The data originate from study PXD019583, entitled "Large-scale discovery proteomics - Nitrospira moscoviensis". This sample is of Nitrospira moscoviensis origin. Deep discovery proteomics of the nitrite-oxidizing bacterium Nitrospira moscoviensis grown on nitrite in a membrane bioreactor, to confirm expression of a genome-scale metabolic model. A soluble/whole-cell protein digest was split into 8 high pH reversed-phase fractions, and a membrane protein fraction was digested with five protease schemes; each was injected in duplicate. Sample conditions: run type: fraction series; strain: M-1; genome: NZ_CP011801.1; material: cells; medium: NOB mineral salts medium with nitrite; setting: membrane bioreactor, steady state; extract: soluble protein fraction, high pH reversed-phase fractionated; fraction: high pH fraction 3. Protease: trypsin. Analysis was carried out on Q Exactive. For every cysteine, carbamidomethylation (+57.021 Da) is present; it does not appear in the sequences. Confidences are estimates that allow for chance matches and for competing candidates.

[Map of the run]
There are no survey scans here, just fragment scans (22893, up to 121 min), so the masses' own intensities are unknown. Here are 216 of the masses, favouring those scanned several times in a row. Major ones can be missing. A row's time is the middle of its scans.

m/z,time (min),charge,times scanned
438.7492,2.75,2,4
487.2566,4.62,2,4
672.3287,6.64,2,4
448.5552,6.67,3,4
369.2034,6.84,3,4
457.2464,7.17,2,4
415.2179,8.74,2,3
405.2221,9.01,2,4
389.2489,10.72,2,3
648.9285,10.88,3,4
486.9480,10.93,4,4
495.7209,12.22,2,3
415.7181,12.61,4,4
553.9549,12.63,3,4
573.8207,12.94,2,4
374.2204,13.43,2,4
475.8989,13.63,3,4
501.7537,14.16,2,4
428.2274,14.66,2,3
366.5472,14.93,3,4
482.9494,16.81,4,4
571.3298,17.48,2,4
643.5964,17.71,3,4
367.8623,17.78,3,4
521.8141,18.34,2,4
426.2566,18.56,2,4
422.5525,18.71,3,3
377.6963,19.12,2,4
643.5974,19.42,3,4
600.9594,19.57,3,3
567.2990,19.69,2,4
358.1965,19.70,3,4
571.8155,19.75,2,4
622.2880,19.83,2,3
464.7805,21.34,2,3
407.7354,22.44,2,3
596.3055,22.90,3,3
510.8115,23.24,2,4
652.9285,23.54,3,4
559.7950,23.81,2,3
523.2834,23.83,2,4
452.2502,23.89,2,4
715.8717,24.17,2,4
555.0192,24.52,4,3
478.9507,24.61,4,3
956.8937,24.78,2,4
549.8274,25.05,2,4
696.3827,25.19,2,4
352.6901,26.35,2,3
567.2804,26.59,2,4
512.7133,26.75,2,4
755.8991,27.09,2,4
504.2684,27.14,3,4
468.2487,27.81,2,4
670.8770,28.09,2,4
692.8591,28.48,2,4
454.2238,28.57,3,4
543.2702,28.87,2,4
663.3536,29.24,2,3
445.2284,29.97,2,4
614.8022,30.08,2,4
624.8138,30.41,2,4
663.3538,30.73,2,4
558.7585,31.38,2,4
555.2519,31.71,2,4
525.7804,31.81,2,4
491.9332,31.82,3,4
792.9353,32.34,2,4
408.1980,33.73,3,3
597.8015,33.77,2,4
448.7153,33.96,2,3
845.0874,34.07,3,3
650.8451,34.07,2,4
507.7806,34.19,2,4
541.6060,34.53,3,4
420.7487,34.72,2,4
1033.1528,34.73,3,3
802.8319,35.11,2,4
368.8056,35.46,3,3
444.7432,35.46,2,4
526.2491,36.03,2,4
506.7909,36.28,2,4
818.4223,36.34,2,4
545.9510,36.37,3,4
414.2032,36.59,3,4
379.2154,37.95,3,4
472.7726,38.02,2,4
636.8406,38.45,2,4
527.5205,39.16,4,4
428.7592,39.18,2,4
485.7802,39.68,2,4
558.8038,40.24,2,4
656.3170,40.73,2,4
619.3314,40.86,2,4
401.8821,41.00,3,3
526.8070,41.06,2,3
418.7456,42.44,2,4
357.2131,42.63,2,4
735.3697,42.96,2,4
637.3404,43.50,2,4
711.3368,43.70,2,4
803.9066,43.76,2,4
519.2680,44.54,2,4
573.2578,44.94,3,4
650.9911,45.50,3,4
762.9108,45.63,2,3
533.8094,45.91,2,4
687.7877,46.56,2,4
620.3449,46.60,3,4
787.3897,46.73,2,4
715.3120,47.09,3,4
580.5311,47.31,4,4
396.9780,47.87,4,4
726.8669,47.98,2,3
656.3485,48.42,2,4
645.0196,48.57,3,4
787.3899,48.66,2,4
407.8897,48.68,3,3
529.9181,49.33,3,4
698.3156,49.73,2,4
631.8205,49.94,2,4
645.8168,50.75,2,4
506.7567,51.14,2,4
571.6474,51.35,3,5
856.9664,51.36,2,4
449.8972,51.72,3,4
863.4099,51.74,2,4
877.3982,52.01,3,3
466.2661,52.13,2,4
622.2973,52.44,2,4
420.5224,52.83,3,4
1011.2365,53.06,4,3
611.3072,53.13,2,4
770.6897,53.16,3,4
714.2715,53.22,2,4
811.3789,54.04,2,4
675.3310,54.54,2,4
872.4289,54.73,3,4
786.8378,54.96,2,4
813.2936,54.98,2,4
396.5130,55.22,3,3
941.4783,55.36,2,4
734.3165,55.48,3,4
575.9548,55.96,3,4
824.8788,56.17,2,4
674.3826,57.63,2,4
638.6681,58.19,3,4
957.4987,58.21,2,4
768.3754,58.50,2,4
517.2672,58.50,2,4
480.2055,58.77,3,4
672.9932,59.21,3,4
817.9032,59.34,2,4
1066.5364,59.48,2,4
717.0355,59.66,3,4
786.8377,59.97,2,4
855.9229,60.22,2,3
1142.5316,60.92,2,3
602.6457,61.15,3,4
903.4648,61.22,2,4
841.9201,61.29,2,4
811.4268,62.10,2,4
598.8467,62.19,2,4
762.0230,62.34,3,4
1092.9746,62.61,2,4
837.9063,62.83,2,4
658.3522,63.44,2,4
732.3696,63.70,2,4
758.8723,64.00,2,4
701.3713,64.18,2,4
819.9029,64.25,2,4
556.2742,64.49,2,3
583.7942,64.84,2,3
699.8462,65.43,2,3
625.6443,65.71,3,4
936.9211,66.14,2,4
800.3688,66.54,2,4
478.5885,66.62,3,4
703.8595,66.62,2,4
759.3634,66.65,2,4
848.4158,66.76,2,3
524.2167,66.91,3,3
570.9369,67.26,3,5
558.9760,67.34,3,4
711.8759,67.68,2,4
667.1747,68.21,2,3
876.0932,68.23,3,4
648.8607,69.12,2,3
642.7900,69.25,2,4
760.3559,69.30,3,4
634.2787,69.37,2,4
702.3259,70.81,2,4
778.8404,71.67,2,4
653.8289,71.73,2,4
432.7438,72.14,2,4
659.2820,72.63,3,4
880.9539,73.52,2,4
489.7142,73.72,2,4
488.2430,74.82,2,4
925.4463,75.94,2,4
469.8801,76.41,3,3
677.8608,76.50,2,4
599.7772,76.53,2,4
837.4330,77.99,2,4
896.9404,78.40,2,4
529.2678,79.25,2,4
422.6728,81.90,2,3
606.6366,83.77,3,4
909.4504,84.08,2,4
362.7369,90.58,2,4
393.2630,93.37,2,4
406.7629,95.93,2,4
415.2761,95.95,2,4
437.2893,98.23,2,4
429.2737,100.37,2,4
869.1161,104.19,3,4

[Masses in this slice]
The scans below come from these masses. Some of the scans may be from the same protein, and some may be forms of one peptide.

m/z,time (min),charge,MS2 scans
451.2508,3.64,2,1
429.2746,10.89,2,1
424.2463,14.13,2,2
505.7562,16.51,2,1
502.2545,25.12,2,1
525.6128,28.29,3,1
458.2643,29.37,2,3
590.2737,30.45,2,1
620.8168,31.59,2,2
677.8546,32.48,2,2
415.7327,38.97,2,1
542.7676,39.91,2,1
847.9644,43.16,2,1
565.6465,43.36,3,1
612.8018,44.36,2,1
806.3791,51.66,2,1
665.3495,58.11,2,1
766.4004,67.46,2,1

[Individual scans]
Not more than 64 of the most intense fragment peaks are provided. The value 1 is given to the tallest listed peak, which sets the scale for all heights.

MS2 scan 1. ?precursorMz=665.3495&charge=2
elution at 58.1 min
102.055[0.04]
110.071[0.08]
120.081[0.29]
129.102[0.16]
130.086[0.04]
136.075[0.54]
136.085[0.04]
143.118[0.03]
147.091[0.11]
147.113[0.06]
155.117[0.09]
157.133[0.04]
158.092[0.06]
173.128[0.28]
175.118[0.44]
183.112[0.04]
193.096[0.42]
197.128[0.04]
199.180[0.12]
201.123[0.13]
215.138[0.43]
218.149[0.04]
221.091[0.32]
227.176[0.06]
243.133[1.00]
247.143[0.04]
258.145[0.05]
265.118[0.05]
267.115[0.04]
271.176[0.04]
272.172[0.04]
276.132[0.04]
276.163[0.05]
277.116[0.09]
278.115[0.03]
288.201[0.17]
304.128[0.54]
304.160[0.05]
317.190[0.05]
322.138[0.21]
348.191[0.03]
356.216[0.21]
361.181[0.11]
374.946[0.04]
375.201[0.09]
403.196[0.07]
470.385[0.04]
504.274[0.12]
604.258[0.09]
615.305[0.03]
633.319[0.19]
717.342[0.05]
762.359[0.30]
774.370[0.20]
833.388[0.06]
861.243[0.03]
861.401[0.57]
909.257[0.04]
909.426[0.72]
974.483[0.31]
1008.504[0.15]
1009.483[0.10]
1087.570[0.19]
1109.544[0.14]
Peaks accounted for: [(175.118, "y1 +R"), (304.160, "y2 +E"), (361.181, "y3 +G"), (717.342, "y6 +LNE"), (774.370, "y7 +G"), (861.401, "y8 +S"), (974.483, "y9 +L"), (1087.570, "y10 +I"), (243.133, "b2 +IE"), (356.216, "b3 +I"), (158.092, "y1-17"), (215.138, "a2"), (258.145, "internal LSG"), (102.055, "immonium E")]
Interpretation: IEILSGLNEGER, probability 99%
Probably mixed in: GYTVFEESELR (2+, m/z 665.32): b2 221.091, y2 288.201, b3 322.138, y4 504.274, y5 633.319, y6 762.359, y7 909.426, y9 1109.544

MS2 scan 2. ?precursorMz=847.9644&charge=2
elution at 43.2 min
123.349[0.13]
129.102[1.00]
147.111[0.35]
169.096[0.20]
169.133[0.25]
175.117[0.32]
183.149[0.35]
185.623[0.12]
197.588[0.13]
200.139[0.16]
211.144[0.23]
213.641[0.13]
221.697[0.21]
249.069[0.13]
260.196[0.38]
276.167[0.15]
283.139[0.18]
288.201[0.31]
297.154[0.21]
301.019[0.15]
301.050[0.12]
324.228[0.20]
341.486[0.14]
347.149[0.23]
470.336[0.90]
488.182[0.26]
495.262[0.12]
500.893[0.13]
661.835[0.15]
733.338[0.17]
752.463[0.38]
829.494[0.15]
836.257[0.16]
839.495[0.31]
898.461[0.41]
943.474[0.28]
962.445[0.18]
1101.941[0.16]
Peaks accounted for: [(147.111, "y1 +K"), (260.196, "y2 +L"), (470.336, "y4 +PL"), (752.463, "y7 +PGQ"), (839.495, "y8 +S"), (943.474, "b9"), (661.835, "b13^2+"), (129.102, "y1-18"), (211.144, "b2-17"), (283.139, "internal PGQ"), (324.228, "internal PLL")]
Interpretation: KVEEGELASPGQPLLK, probability 90%

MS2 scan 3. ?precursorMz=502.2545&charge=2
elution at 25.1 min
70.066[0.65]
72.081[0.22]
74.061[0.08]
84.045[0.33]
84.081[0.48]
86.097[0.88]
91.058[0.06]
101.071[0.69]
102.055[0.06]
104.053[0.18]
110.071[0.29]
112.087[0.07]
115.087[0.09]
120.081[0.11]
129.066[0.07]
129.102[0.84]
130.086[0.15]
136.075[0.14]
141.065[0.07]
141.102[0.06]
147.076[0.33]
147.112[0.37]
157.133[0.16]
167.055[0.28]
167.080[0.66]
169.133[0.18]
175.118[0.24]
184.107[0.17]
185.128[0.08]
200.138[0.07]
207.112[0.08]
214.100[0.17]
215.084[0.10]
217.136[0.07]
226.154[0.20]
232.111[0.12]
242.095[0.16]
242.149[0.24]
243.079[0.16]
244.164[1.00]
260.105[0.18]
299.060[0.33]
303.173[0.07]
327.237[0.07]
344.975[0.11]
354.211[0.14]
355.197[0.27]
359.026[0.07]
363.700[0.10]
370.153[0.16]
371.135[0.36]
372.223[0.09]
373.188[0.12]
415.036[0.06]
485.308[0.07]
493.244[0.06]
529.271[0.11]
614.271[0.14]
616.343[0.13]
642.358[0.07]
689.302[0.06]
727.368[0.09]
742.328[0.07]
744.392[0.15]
Peaks accounted for: [(147.112, "y1 +K"), (244.164, "y2 +P"), (372.223, "y3 +Q"), (485.308, "y4 +I"), (616.343, "y5 +M"), (260.105, "b2 +QM"), (129.102, "y1-18"), (130.086, "y1-17"), (226.154, "y2-18"), (354.211, "y3-18"), (355.197, "y3-17"), (242.095, "b2-18"), (243.079, "b2-17"), (370.153, "b3-18"), (371.135, "b3-17"), (614.271, "b5-18"), (742.328, "b6-18"), (101.071, "a1"), (232.111, "a2"), (242.149, "internal IQ"), (373.188, "internal QMI"), (70.066, "immonium P"), (84.045, "immonium Q-17"), (84.081, "immonium K-17"), (86.097, "immonium L/I"), (104.053, "immonium M")]
Interpretation: QMQMIQPK, probability 99%

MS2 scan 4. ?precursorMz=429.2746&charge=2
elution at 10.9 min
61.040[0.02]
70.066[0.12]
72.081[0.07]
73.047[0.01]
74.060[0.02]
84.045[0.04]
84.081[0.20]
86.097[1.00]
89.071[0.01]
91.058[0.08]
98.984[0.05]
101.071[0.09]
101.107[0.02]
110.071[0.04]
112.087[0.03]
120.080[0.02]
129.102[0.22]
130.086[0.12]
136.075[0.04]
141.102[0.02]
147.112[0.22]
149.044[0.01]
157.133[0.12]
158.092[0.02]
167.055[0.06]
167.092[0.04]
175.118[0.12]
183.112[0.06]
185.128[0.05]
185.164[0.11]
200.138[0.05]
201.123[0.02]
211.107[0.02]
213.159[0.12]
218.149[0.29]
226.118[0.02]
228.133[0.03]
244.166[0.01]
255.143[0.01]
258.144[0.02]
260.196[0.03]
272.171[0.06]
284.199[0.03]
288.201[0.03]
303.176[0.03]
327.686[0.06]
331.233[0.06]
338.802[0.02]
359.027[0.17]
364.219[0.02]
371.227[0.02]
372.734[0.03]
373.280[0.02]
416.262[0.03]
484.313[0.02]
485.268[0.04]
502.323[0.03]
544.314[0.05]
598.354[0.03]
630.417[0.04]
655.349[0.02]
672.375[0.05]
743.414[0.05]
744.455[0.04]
Peaks accounted for: [(147.112, "y1 +K"), (260.196, "y2 +I"), (373.280, "y3 +L"), (502.323, "y4 +E"), (630.417, "y5 +K"), (744.455, "y6 +N"), (372.734, "y6^2+"), (228.133, "b2 +LN"), (485.268, "b4 +KE"), (598.354, "b5 +L"), (129.102, "y1-18"), (130.086, "y1-17"), (484.313, "y4-18"), (364.219, "y6-17^2+"), (211.107, "b2-17"), (200.138, "a2"), (371.227, "internal KEL"), (84.045, "immonium E-18"), (84.081, "immonium K-17"), (86.097, "immonium L/I"), (101.107, "immonium K")]
Interpretation: LNKELIK, probability 99%

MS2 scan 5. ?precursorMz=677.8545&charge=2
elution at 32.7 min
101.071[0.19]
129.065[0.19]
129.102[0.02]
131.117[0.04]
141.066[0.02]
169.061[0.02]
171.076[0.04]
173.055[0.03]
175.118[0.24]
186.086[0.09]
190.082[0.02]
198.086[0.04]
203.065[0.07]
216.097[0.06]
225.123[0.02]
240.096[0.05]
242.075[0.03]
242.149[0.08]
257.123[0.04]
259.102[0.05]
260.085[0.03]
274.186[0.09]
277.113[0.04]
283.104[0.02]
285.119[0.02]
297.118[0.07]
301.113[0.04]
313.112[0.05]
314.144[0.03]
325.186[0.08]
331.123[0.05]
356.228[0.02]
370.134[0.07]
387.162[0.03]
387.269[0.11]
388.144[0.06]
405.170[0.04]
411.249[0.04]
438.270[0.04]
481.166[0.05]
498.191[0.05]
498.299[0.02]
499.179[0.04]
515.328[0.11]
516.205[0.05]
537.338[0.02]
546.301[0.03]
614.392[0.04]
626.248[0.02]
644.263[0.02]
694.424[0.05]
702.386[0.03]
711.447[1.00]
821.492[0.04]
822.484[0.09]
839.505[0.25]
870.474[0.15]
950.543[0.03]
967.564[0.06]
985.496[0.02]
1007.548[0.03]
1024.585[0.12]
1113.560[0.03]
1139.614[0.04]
Peaks accounted for: [(175.118, "y1 +R"), (274.186, "y2 +V"), (387.269, "y3 +L"), (515.328, "y4 +Q"), (614.392, "y5 +V"), (711.447, "y6 +P"), (356.228, "y6^2+"), (839.505, "y7 +Q"), (967.564, "y8 +Q"), (1024.585, "y9 +G"), (1139.614, "y10 +D"), (129.065, "b2 +GA"), (216.097, "b3 +S"), (331.123, "b4 +D"), (388.144, "b5 +G"), (516.205, "b6 +Q"), (644.263, "b7 +Q"), (498.299, "y4-17"), (694.424, "y6-17"), (822.484, "y7-17"), (950.543, "y8-17"), (198.086, "b3-18"), (313.112, "b4-18"), (370.134, "b5-18"), (498.191, "b6-18"), (499.179, "b6-17"), (626.248, "b7-18"), (101.071, "a2"), (173.055, "internal DG"), (186.086, "internal GQ"), (203.065, "internal SD"), (242.075, "internal SDG-18"), (257.123, "internal QQ"), (260.085, "internal SDG"), (301.113, "internal DGQ"), (314.144, "internal GQQ"), (325.186, "internal QPV"), (438.270, "internal PVQL"), (537.338, "internal PVQLV")]
Interpretation: GASDGQQPVQLVR, probability 99%
Probably mixed in: IQQDPAGVAAATGR (2+, m/z 677.85): b2 242.149, y8 702.386, y10 870.474, y11 985.496, y12 1113.560

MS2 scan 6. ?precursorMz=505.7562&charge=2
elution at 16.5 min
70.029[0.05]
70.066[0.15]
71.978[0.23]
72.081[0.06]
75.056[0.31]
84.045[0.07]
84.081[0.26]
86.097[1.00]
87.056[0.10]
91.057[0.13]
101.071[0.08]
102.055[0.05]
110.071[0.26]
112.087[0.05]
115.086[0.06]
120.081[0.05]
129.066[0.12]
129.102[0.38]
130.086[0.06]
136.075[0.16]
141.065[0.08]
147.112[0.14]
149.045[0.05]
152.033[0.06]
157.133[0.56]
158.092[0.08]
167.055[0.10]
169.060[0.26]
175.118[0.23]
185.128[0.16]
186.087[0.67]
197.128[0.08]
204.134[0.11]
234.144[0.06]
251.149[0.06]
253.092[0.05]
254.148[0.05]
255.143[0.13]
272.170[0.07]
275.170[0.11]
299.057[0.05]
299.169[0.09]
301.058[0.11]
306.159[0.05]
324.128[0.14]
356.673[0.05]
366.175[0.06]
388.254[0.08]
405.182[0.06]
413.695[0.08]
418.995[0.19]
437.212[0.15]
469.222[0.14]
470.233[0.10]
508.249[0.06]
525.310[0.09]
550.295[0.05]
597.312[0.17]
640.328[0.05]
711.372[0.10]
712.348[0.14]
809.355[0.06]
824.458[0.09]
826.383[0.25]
Peaks accounted for: [(175.118, "y1 +R"), (306.159, "y2 +M"), (469.222, "y3 +Y"), (597.312, "y4 +K"), (712.348, "y5 +D"), (356.673, "y5^2+"), (826.383, "y6 +N"), (413.695, "y6^2+"), (470.233, "y7^2+ +L"), (185.128, "b2 +AL"), (299.169, "b3 +N"), (158.092, "y1-17"), (809.355, "y6-17"), (405.182, "y6-17^2+"), (157.133, "a2"), (84.081, "immonium K-17"), (86.097, "immonium L/I"), (87.056, "immonium N"), (112.087, "immonium R-17"), (136.075, "immonium Y")]
Interpretation: ALNDKYMR, probability 99%

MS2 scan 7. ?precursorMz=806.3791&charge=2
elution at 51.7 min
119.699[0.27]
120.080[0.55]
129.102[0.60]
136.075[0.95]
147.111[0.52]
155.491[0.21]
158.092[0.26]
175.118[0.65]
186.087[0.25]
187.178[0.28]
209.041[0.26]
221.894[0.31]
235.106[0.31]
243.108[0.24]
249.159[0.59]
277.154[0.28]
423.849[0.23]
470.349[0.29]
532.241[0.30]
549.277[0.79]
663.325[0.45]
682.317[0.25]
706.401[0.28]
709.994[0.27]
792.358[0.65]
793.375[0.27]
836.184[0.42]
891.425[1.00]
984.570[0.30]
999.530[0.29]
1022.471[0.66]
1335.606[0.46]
Peaks accounted for: [(175.118, "y1 +R"), (549.277, "y4 +PYN"), (663.325, "y5 +N"), (792.358, "y6 +E"), (891.425, "y7 +V"), (1022.471, "y8 +M"), (1335.606, "y11 +ANQ"), (277.154, "b2 +LY"), (158.092, "y1-17"), (532.241, "y4-17"), (249.159, "a2"), (186.087, "internal AN"), (235.106, "internal YA"), (243.108, "internal NQ"), (136.075, "immonium Y")]
Interpretation: LYANQMVENPYNR, probability 99%

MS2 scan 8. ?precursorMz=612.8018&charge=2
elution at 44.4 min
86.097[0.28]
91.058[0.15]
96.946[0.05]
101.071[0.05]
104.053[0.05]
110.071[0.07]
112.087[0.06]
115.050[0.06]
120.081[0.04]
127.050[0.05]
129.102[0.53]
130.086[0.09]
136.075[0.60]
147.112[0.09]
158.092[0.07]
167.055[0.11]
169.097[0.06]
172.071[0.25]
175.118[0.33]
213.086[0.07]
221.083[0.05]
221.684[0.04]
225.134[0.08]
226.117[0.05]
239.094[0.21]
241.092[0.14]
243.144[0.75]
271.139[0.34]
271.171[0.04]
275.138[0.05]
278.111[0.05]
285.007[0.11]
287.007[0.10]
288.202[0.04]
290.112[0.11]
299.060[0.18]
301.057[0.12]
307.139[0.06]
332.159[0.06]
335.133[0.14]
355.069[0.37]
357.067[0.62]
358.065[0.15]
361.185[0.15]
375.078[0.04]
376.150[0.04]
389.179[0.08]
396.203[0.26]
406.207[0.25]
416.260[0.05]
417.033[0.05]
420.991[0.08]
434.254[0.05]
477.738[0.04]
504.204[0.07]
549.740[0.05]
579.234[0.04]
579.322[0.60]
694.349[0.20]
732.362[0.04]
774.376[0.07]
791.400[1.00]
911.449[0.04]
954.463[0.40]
Peaks accounted for: [(175.118, "y1 +R"), (288.202, "y2 +I"), (416.260, "y3 +Q"), (579.322, "y4 +Y"), (694.349, "y5 +D"), (791.400, "y6 +P"), (396.203, "y6^2+"), (954.463, "y7 +Y"), (477.738, "y7^2+"), (115.050, "b2 +GG"), (172.071, "b3 +G"), (271.139, "b4 +V"), (158.092, "y1-17"), (774.376, "y6-17"), (243.144, "a4"), (213.086, "internal PD"), (376.150, "internal YPD"), (504.204, "internal PDYQ"), (86.097, "immonium L/I"), (101.071, "immonium Q"), (112.087, "immonium R-17"), (136.075, "immonium Y")]
Interpretation: GGGVYPDYQIR, probability 99%

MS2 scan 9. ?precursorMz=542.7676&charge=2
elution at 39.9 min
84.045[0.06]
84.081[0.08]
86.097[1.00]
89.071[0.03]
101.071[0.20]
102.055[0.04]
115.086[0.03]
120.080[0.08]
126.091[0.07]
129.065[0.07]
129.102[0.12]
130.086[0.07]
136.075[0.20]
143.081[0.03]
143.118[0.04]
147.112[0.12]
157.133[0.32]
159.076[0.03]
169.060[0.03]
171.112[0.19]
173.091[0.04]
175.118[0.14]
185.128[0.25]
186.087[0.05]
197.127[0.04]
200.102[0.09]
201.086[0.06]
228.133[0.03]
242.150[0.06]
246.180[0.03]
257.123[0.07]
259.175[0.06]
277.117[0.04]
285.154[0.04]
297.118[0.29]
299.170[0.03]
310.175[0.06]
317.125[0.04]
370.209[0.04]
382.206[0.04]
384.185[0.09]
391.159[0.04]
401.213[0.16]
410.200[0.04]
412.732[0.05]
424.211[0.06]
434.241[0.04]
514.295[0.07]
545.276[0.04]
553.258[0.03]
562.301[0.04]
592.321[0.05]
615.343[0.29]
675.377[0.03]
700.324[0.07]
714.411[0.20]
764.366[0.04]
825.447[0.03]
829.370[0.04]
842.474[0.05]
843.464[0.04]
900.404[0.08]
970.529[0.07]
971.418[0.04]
Peaks accounted for: [(147.112, "y1 +K"), (310.175, "y2 +Y"), (424.211, "y3 +N"), (553.258, "y4 +E"), (700.324, "y5 +F"), (829.370, "y6 +E"), (900.404, "y7 +A"), (185.128, "b2 +LA"), (129.102, "y1-18"), (130.086, "y1-17"), (157.133, "a2"), (391.159, "internal FEN"), (84.045, "immonium E-18"), (84.081, "immonium K-17"), (86.097, "immonium L/I"), (102.055, "immonium E"), (120.080, "immonium F"), (136.075, "immonium Y")]
Interpretation: LAAEFENYK, probability 99%
Probably mixed in: LGAQVTLPER (2+, m/z 542.31): b2 171.112, y1 175.118, b3 242.150, b4 370.209, y3 401.213, y4 514.295, y5 615.343, y6 714.411, y7 842.474, y9 970.529

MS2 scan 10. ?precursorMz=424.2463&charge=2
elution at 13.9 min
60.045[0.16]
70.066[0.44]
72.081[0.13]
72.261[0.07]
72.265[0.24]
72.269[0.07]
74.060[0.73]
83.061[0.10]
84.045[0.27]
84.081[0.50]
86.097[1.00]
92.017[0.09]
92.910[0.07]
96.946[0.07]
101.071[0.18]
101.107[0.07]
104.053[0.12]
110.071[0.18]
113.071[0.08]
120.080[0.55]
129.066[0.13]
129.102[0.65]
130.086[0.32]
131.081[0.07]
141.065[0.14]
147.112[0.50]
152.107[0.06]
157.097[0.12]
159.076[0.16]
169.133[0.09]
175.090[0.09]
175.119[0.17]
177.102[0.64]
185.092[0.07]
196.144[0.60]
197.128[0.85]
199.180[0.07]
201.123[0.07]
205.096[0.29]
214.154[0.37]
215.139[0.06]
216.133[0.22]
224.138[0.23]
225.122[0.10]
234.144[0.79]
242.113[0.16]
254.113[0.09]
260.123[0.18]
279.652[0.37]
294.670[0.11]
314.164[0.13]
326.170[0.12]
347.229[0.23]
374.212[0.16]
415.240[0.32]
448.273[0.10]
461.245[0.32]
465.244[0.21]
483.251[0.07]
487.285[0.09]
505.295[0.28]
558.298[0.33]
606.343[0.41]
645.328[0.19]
Peaks accounted for: [(147.112, "y1 +K"), (234.144, "y2 +S"), (347.229, "y3 +L"), (448.273, "y4 +T"), (505.295, "y5 +G"), (606.343, "y6 +T"), (129.102, "y1-18"), (130.086, "y1-17"), (216.133, "y2-18"), (487.285, "y5-18"), (294.670, "y6-18^2+"), (224.138, "b2-18"), (225.122, "b2-17"), (326.170, "b3-17"), (483.251, "b5-18"), (101.071, "a1"), (214.154, "a2"), (415.240, "precursor-18^2+"), (242.113, "internal TGT-18"), (260.123, "internal TGT"), (60.045, "immonium S"), (74.060, "immonium T"), (84.045, "immonium Q-17"), (84.081, "immonium K-17"), (86.097, "immonium L/I"), (101.107, "immonium K")]
Interpretation: QLTGTLSK, probability 99%
Probably mixed in: GFSPSAQR (2+, m/z 425.21): y1 175.119, b2 205.096, y3 374.212, y4 461.245, y5 558.298, y6 645.328

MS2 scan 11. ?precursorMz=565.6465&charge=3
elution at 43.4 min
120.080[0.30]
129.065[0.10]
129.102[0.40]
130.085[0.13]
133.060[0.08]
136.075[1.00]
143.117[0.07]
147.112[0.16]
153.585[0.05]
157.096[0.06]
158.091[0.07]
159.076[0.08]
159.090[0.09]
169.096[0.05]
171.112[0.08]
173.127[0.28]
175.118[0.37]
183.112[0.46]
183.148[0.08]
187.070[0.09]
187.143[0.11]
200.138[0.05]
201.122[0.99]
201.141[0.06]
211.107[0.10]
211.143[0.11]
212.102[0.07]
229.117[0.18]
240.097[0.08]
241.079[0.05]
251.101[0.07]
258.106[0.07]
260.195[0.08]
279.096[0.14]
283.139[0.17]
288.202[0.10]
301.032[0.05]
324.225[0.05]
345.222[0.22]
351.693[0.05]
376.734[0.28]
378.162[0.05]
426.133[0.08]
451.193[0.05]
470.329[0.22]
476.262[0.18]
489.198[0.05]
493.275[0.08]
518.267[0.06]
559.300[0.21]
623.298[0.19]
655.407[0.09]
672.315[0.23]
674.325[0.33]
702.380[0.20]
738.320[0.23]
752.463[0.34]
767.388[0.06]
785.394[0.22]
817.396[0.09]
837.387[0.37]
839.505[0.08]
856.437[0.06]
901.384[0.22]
Same neutral mass as scan 2, in a different charge state and at about the same time. Recurring here: that scan's y1, y2, y4 and y7.
Peaks accounted for: [(147.112, "y1 +K"), (260.195, "y2 +L"), (187.143, "y3^2+ +L"), (470.329, "y4 +P"), (655.407, "y6 +GQ"), (752.463, "y7 +P"), (376.734, "y7^2+"), (672.315, "b6"), (785.394, "b7 +L"), (856.437, "b8 +A"), (129.102, "y1-18"), (130.085, "y1-17"), (211.143, "b2-17"), (767.388, "b7-18"), (283.139, "internal PGQ"), (324.225, "internal PLL"), (493.275, "internal PGQPL")]
Interpretation: KVEEGELASPGQPLLK, probability 99%
Probably mixed in: EVYDM(+15.99)MGIR (2+, m/z 565.25): y1 175.118, b2 229.117, y2 288.202, y3 345.222, y4 476.262, y5 623.298, y6 738.320, y7 901.384

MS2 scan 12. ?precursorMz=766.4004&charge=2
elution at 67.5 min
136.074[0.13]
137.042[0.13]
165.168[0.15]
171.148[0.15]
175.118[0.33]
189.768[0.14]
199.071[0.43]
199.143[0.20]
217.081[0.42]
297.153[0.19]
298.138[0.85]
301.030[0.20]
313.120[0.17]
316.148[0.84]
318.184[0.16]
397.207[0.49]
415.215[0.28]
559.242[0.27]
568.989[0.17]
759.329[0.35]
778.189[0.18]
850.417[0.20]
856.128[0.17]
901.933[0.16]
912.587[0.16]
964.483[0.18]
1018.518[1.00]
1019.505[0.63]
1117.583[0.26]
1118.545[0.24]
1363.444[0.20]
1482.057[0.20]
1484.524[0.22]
Peaks accounted for: [(397.207, "y7^2+"), (850.417, "y8 +G"), (1018.518, "y10 +PA"), (1117.583, "y11 +V"), (217.081, "b2 +ES"), (316.148, "b3 +V"), (415.215, "b4 +V"), (199.071, "b2-18"), (298.138, "b3-18"), (171.148, "internal VV-28"), (199.143, "internal VV"), (297.153, "internal PAGA")]
Interpretation: ESVVVPAGAFDEAIK, probability 90%

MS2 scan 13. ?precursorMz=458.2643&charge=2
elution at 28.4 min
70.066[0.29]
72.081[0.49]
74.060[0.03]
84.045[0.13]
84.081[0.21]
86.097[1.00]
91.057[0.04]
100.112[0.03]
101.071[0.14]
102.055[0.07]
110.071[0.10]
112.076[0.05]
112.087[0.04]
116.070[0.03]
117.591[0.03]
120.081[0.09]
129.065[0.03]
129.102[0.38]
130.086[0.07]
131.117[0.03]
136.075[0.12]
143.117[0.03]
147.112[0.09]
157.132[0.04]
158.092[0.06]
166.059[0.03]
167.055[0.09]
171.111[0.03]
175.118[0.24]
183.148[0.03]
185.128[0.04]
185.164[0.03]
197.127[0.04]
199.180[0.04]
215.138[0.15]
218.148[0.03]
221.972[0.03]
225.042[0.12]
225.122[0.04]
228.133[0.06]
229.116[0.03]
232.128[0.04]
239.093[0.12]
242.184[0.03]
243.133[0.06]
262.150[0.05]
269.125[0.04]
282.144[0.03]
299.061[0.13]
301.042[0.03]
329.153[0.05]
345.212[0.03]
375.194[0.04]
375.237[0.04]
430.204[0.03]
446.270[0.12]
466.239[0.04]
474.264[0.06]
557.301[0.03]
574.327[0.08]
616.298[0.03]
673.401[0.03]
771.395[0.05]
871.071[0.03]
Peaks accounted for: [(175.118, "y1 +R"), (262.150, "y2 +S"), (375.237, "y3 +I"), (446.270, "y4 +A"), (574.327, "y5 +Q"), (673.401, "y6 +V"), (243.133, "b2 +EL"), (158.092, "y1-17"), (557.301, "y5-17"), (225.122, "b2-18"), (102.055, "a1"), (215.138, "a2"), (157.132, "internal AI-28"), (185.128, "internal AI"), (228.133, "internal VQ"), (72.081, "immonium V"), (84.045, "immonium E-18"), (86.097, "immonium L/I"), (101.071, "immonium Q"), (112.087, "immonium R-17")]
Interpretation: ELVQAISR, probability 99%

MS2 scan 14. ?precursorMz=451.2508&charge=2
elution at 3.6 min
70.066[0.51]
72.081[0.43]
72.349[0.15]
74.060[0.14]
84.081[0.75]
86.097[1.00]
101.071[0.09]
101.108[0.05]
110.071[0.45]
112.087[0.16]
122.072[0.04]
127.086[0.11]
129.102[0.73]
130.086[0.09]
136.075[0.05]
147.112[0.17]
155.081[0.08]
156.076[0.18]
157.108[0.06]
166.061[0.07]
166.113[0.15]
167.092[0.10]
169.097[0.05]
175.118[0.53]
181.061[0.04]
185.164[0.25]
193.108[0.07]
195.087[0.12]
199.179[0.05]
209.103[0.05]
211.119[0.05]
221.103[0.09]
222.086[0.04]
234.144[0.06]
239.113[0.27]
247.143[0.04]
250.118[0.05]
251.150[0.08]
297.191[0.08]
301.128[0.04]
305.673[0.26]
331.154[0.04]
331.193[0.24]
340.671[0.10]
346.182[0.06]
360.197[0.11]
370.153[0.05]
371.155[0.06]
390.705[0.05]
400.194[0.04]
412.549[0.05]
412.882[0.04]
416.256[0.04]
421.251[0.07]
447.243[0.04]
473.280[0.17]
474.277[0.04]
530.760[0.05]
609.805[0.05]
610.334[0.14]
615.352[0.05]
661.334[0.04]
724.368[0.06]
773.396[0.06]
Peaks accounted for: [(175.118, "y1 +R"), (360.197, "y3 +AN"), (473.280, "y4 +L"), (610.334, "y5 +H"), (305.673, "y5^2+"), (773.396, "y6 +Y"), (157.108, "y1-18"), (101.108, "a1"), (84.081, "immonium K-17"), (86.097, "immonium L/I"), (110.071, "immonium H"), (112.087, "immonium R-17"), (136.075, "immonium Y")]
Interpretation: KYHLANR, probability 99%

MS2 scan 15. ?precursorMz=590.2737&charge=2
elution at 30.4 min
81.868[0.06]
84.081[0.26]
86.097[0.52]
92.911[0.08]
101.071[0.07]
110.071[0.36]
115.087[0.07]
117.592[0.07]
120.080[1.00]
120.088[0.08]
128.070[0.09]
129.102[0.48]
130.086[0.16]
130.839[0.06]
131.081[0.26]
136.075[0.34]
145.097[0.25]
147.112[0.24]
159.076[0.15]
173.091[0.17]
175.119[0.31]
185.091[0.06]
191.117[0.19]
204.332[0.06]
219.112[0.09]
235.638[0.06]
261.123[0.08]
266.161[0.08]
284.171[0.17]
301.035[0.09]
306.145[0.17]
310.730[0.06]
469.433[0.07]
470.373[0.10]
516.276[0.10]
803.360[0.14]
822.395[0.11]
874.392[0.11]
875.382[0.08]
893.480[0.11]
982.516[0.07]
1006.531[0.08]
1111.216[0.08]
Peaks accounted for: [(147.112, "y1 +K"), (284.171, "y2 +H"), (803.360, "y7"), (874.392, "y8 +A"), (159.076, "b2 +SA"), (306.145, "b3 +F"), (129.102, "y1-18"), (130.086, "y1-17"), (266.161, "y2-18"), (131.081, "a2"), (84.081, "immonium K-17"), (110.071, "immonium H"), (120.080, "immonium F")]
Interpretation: SAFAGFDAEHK, probability 99%

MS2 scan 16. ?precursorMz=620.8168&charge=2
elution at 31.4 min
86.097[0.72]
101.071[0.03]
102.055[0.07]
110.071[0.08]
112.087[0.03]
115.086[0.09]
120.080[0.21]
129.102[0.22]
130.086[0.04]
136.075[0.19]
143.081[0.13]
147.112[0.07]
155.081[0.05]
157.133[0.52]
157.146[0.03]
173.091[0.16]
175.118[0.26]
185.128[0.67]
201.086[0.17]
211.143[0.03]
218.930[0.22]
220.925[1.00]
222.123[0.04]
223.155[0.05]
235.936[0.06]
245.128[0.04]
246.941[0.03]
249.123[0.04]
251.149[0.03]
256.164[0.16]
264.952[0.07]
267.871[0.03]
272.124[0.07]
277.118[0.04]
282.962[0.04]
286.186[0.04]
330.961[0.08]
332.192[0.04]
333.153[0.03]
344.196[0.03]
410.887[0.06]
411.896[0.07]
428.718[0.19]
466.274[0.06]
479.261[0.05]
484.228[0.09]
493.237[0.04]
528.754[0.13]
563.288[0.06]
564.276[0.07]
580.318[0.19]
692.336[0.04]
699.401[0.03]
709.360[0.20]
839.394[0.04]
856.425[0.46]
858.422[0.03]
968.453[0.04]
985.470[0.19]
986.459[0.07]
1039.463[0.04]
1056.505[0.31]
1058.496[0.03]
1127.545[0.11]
Compared with scan 9, the neutral mass is about 156.10 Da heavier. The peaks in common include scan 9's b2. Shifted by that mass: scan 9's y2 to 466.274 (y3 here), y3 to 580.318 (y4 here), y4 to 709.360 (y5 here), y5 to 856.425 (y6 here), y6 to 985.470 (y7 here).
Peaks accounted for: [(175.118, "y1 +R"), (466.274, "y3 +YK"), (580.318, "y4 +N"), (709.360, "y5 +E"), (856.425, "y6 +F"), (428.718, "y6^2+"), (985.470, "y7 +E"), (493.237, "y7^2+"), (1056.505, "y8 +A"), (528.754, "y8^2+"), (1127.545, "y9 +A"), (564.276, "y9^2+"), (185.128, "b2 +LA"), (256.164, "b3 +A"), (286.186, "y2-17"), (563.288, "y4-17"), (692.336, "y5-17"), (839.394, "y6-17"), (484.228, "y7-18^2+"), (157.133, "a2"), (115.086, "internal AA-28"), (143.081, "internal AA"), (173.091, "internal AE-28"), (201.086, "internal AE"), (249.123, "internal EF-28"), (272.124, "internal AAE"), (277.118, "internal EF"), (86.097, "immonium L/I"), (102.055, "immonium E"), (112.087, "immonium R-17"), (120.080, "immonium F"), (136.075, "immonium Y")]
Interpretation: LAAEFENYKR, probability 99%

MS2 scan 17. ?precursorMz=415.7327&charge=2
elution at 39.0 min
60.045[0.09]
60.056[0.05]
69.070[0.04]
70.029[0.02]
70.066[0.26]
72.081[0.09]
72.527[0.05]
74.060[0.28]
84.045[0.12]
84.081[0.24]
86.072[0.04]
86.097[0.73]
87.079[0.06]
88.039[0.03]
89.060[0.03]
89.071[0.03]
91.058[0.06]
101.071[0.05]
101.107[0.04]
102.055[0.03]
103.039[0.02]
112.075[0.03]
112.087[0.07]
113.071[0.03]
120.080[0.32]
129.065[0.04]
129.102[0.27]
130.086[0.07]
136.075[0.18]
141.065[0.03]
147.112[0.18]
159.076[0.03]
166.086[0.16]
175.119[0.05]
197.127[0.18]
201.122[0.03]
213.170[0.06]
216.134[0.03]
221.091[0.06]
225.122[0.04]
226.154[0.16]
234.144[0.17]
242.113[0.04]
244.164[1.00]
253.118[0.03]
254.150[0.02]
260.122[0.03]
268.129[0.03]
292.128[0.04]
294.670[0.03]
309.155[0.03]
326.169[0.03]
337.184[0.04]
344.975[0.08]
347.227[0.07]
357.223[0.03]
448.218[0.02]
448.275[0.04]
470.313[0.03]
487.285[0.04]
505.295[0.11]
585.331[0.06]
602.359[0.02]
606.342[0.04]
Relative to scan 10, the neutral mass is about 17.03 Da lighter. The peaks in common include that scan's y1, y2, y3, y4, y5 and y6.
Peaks accounted for: [(147.112, "y1 +K"), (234.144, "y2 +S"), (347.227, "y3 +L"), (448.275, "y4 +T"), (505.295, "y5 +G"), (606.342, "y6 +T"), (225.122, "b2 +(-17.03)-QL"), (326.169, "b3 +T"), (129.102, "y1-18"), (130.086, "y1-17"), (216.134, "y2-18"), (487.285, "y5-18"), (294.670, "y6-18^2+"), (84.045, "a1"), (197.127, "a2"), (242.113, "internal TGT-18"), (260.122, "internal TGT"), (60.045, "immonium S"), (74.060, "immonium T"), (84.081, "immonium K-17"), (86.097, "immonium L/I"), (101.071, "immonium Q"), (101.107, "immonium K")]
Interpretation: (-17.03)-QLTGTLSK, probability 99%

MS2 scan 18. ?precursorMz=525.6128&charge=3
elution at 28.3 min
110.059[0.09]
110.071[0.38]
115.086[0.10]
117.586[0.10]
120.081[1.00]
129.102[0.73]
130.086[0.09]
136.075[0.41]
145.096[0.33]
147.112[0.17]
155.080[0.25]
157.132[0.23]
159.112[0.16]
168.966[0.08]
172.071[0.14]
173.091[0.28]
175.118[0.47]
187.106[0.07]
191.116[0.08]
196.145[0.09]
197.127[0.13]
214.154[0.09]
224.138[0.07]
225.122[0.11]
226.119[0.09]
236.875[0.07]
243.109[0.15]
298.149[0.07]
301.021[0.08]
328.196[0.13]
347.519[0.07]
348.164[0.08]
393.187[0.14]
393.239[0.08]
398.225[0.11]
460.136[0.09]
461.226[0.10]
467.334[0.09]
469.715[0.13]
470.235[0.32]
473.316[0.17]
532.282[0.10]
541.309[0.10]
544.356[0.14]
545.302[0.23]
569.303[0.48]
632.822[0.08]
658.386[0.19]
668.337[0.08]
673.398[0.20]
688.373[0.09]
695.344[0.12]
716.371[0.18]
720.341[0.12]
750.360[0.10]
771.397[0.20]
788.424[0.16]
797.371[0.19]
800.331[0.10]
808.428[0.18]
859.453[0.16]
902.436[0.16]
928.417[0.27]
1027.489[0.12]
Peaks accounted for: [(175.118, "y1 +R"), (473.316, "y4 +AVK"), (544.356, "y5 +A"), (673.398, "y6 +E"), (788.424, "y7 +D"), (470.235, "b4"), (569.303, "b5 +V"), (716.371, "b6 +F"), (902.436, "b8 +AD"), (328.196, "y6-18^2+"), (771.397, "y7-17"), (541.309, "a5"), (688.373, "a6"), (120.081, "immonium F")]
Interpretation: RSPEVFADEAAVKR, probability 99%

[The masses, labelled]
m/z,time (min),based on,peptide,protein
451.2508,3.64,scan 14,KYHLANR,Response regulator receiver protein (A0A0K2GDQ9)
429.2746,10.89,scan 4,LNKELIK,oxaA
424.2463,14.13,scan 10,QLTGTLSK,grpE
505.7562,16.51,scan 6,ALNDKYMR,grpE
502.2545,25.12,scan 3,QMQMIQPK,oxaA
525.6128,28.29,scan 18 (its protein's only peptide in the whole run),RSPEVFADEAAVKR,Cytochrome c (A0A0K2GCL8) (rests on one peptide)
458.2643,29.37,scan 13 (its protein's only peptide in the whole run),ELVQAISR,PIN domain-containing protein (A0A0K2GAM6) (rests on one peptide)
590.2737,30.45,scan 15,SAFAGFDAEHK,hypD
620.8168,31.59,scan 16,LAAEFENYKR,grpE
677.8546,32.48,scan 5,GASDGQQPVQLVR,oxaA
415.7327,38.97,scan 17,(-17.03)-QLTGTLSK,grpE
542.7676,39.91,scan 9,LAAEFENYK,grpE
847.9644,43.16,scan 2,KVEEGELASPGQPLLK,"RND-type efflux transporter, membrane-fusion protein (A0A0K2GHE9)"
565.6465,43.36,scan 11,KVEEGELASPGQPLLK,"RND-type efflux transporter, membrane-fusion protein (A0A0K2GHE9)"
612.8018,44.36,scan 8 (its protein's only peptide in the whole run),GGGVYPDYQIR,waaE (rests on one peptide)
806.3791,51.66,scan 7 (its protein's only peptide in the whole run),LYANQMVENPYNR,Uncharacterized protein (A0A0K2GDB2) (rests on one peptide)
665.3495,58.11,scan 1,IEILSGLNEGER,"RND-type efflux transporter, membrane-fusion protein (A0A0K2GHE9)"
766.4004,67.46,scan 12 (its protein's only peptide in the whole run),ESVVVPAGAFDEAIK,Uncharacterized protein (A0A0K2GC11) (rests on one peptide)

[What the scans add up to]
- Scans 1, 2 and 11: 2 peptides of RND-type efflux transporter, membrane-fusion protein (NITMOv2_3977, A0A0K2GHE9). These scans cover residues 181-196 and 323-334 of its 354 residues.
- Scans 3, 4 and 5: 3 peptides of Membrane protein insertase YidC (oxaA, A0A0K2G780). These scans cover residues 119-131, 394-401 and 416-422 of its 563 residues.
- Scans 6, 9, 10, 16 and 17: 4 peptides of Protein GrpE (grpE, A0A0K2GD65). These scans cover residues 56-73 and 127-134 of its 204 residues.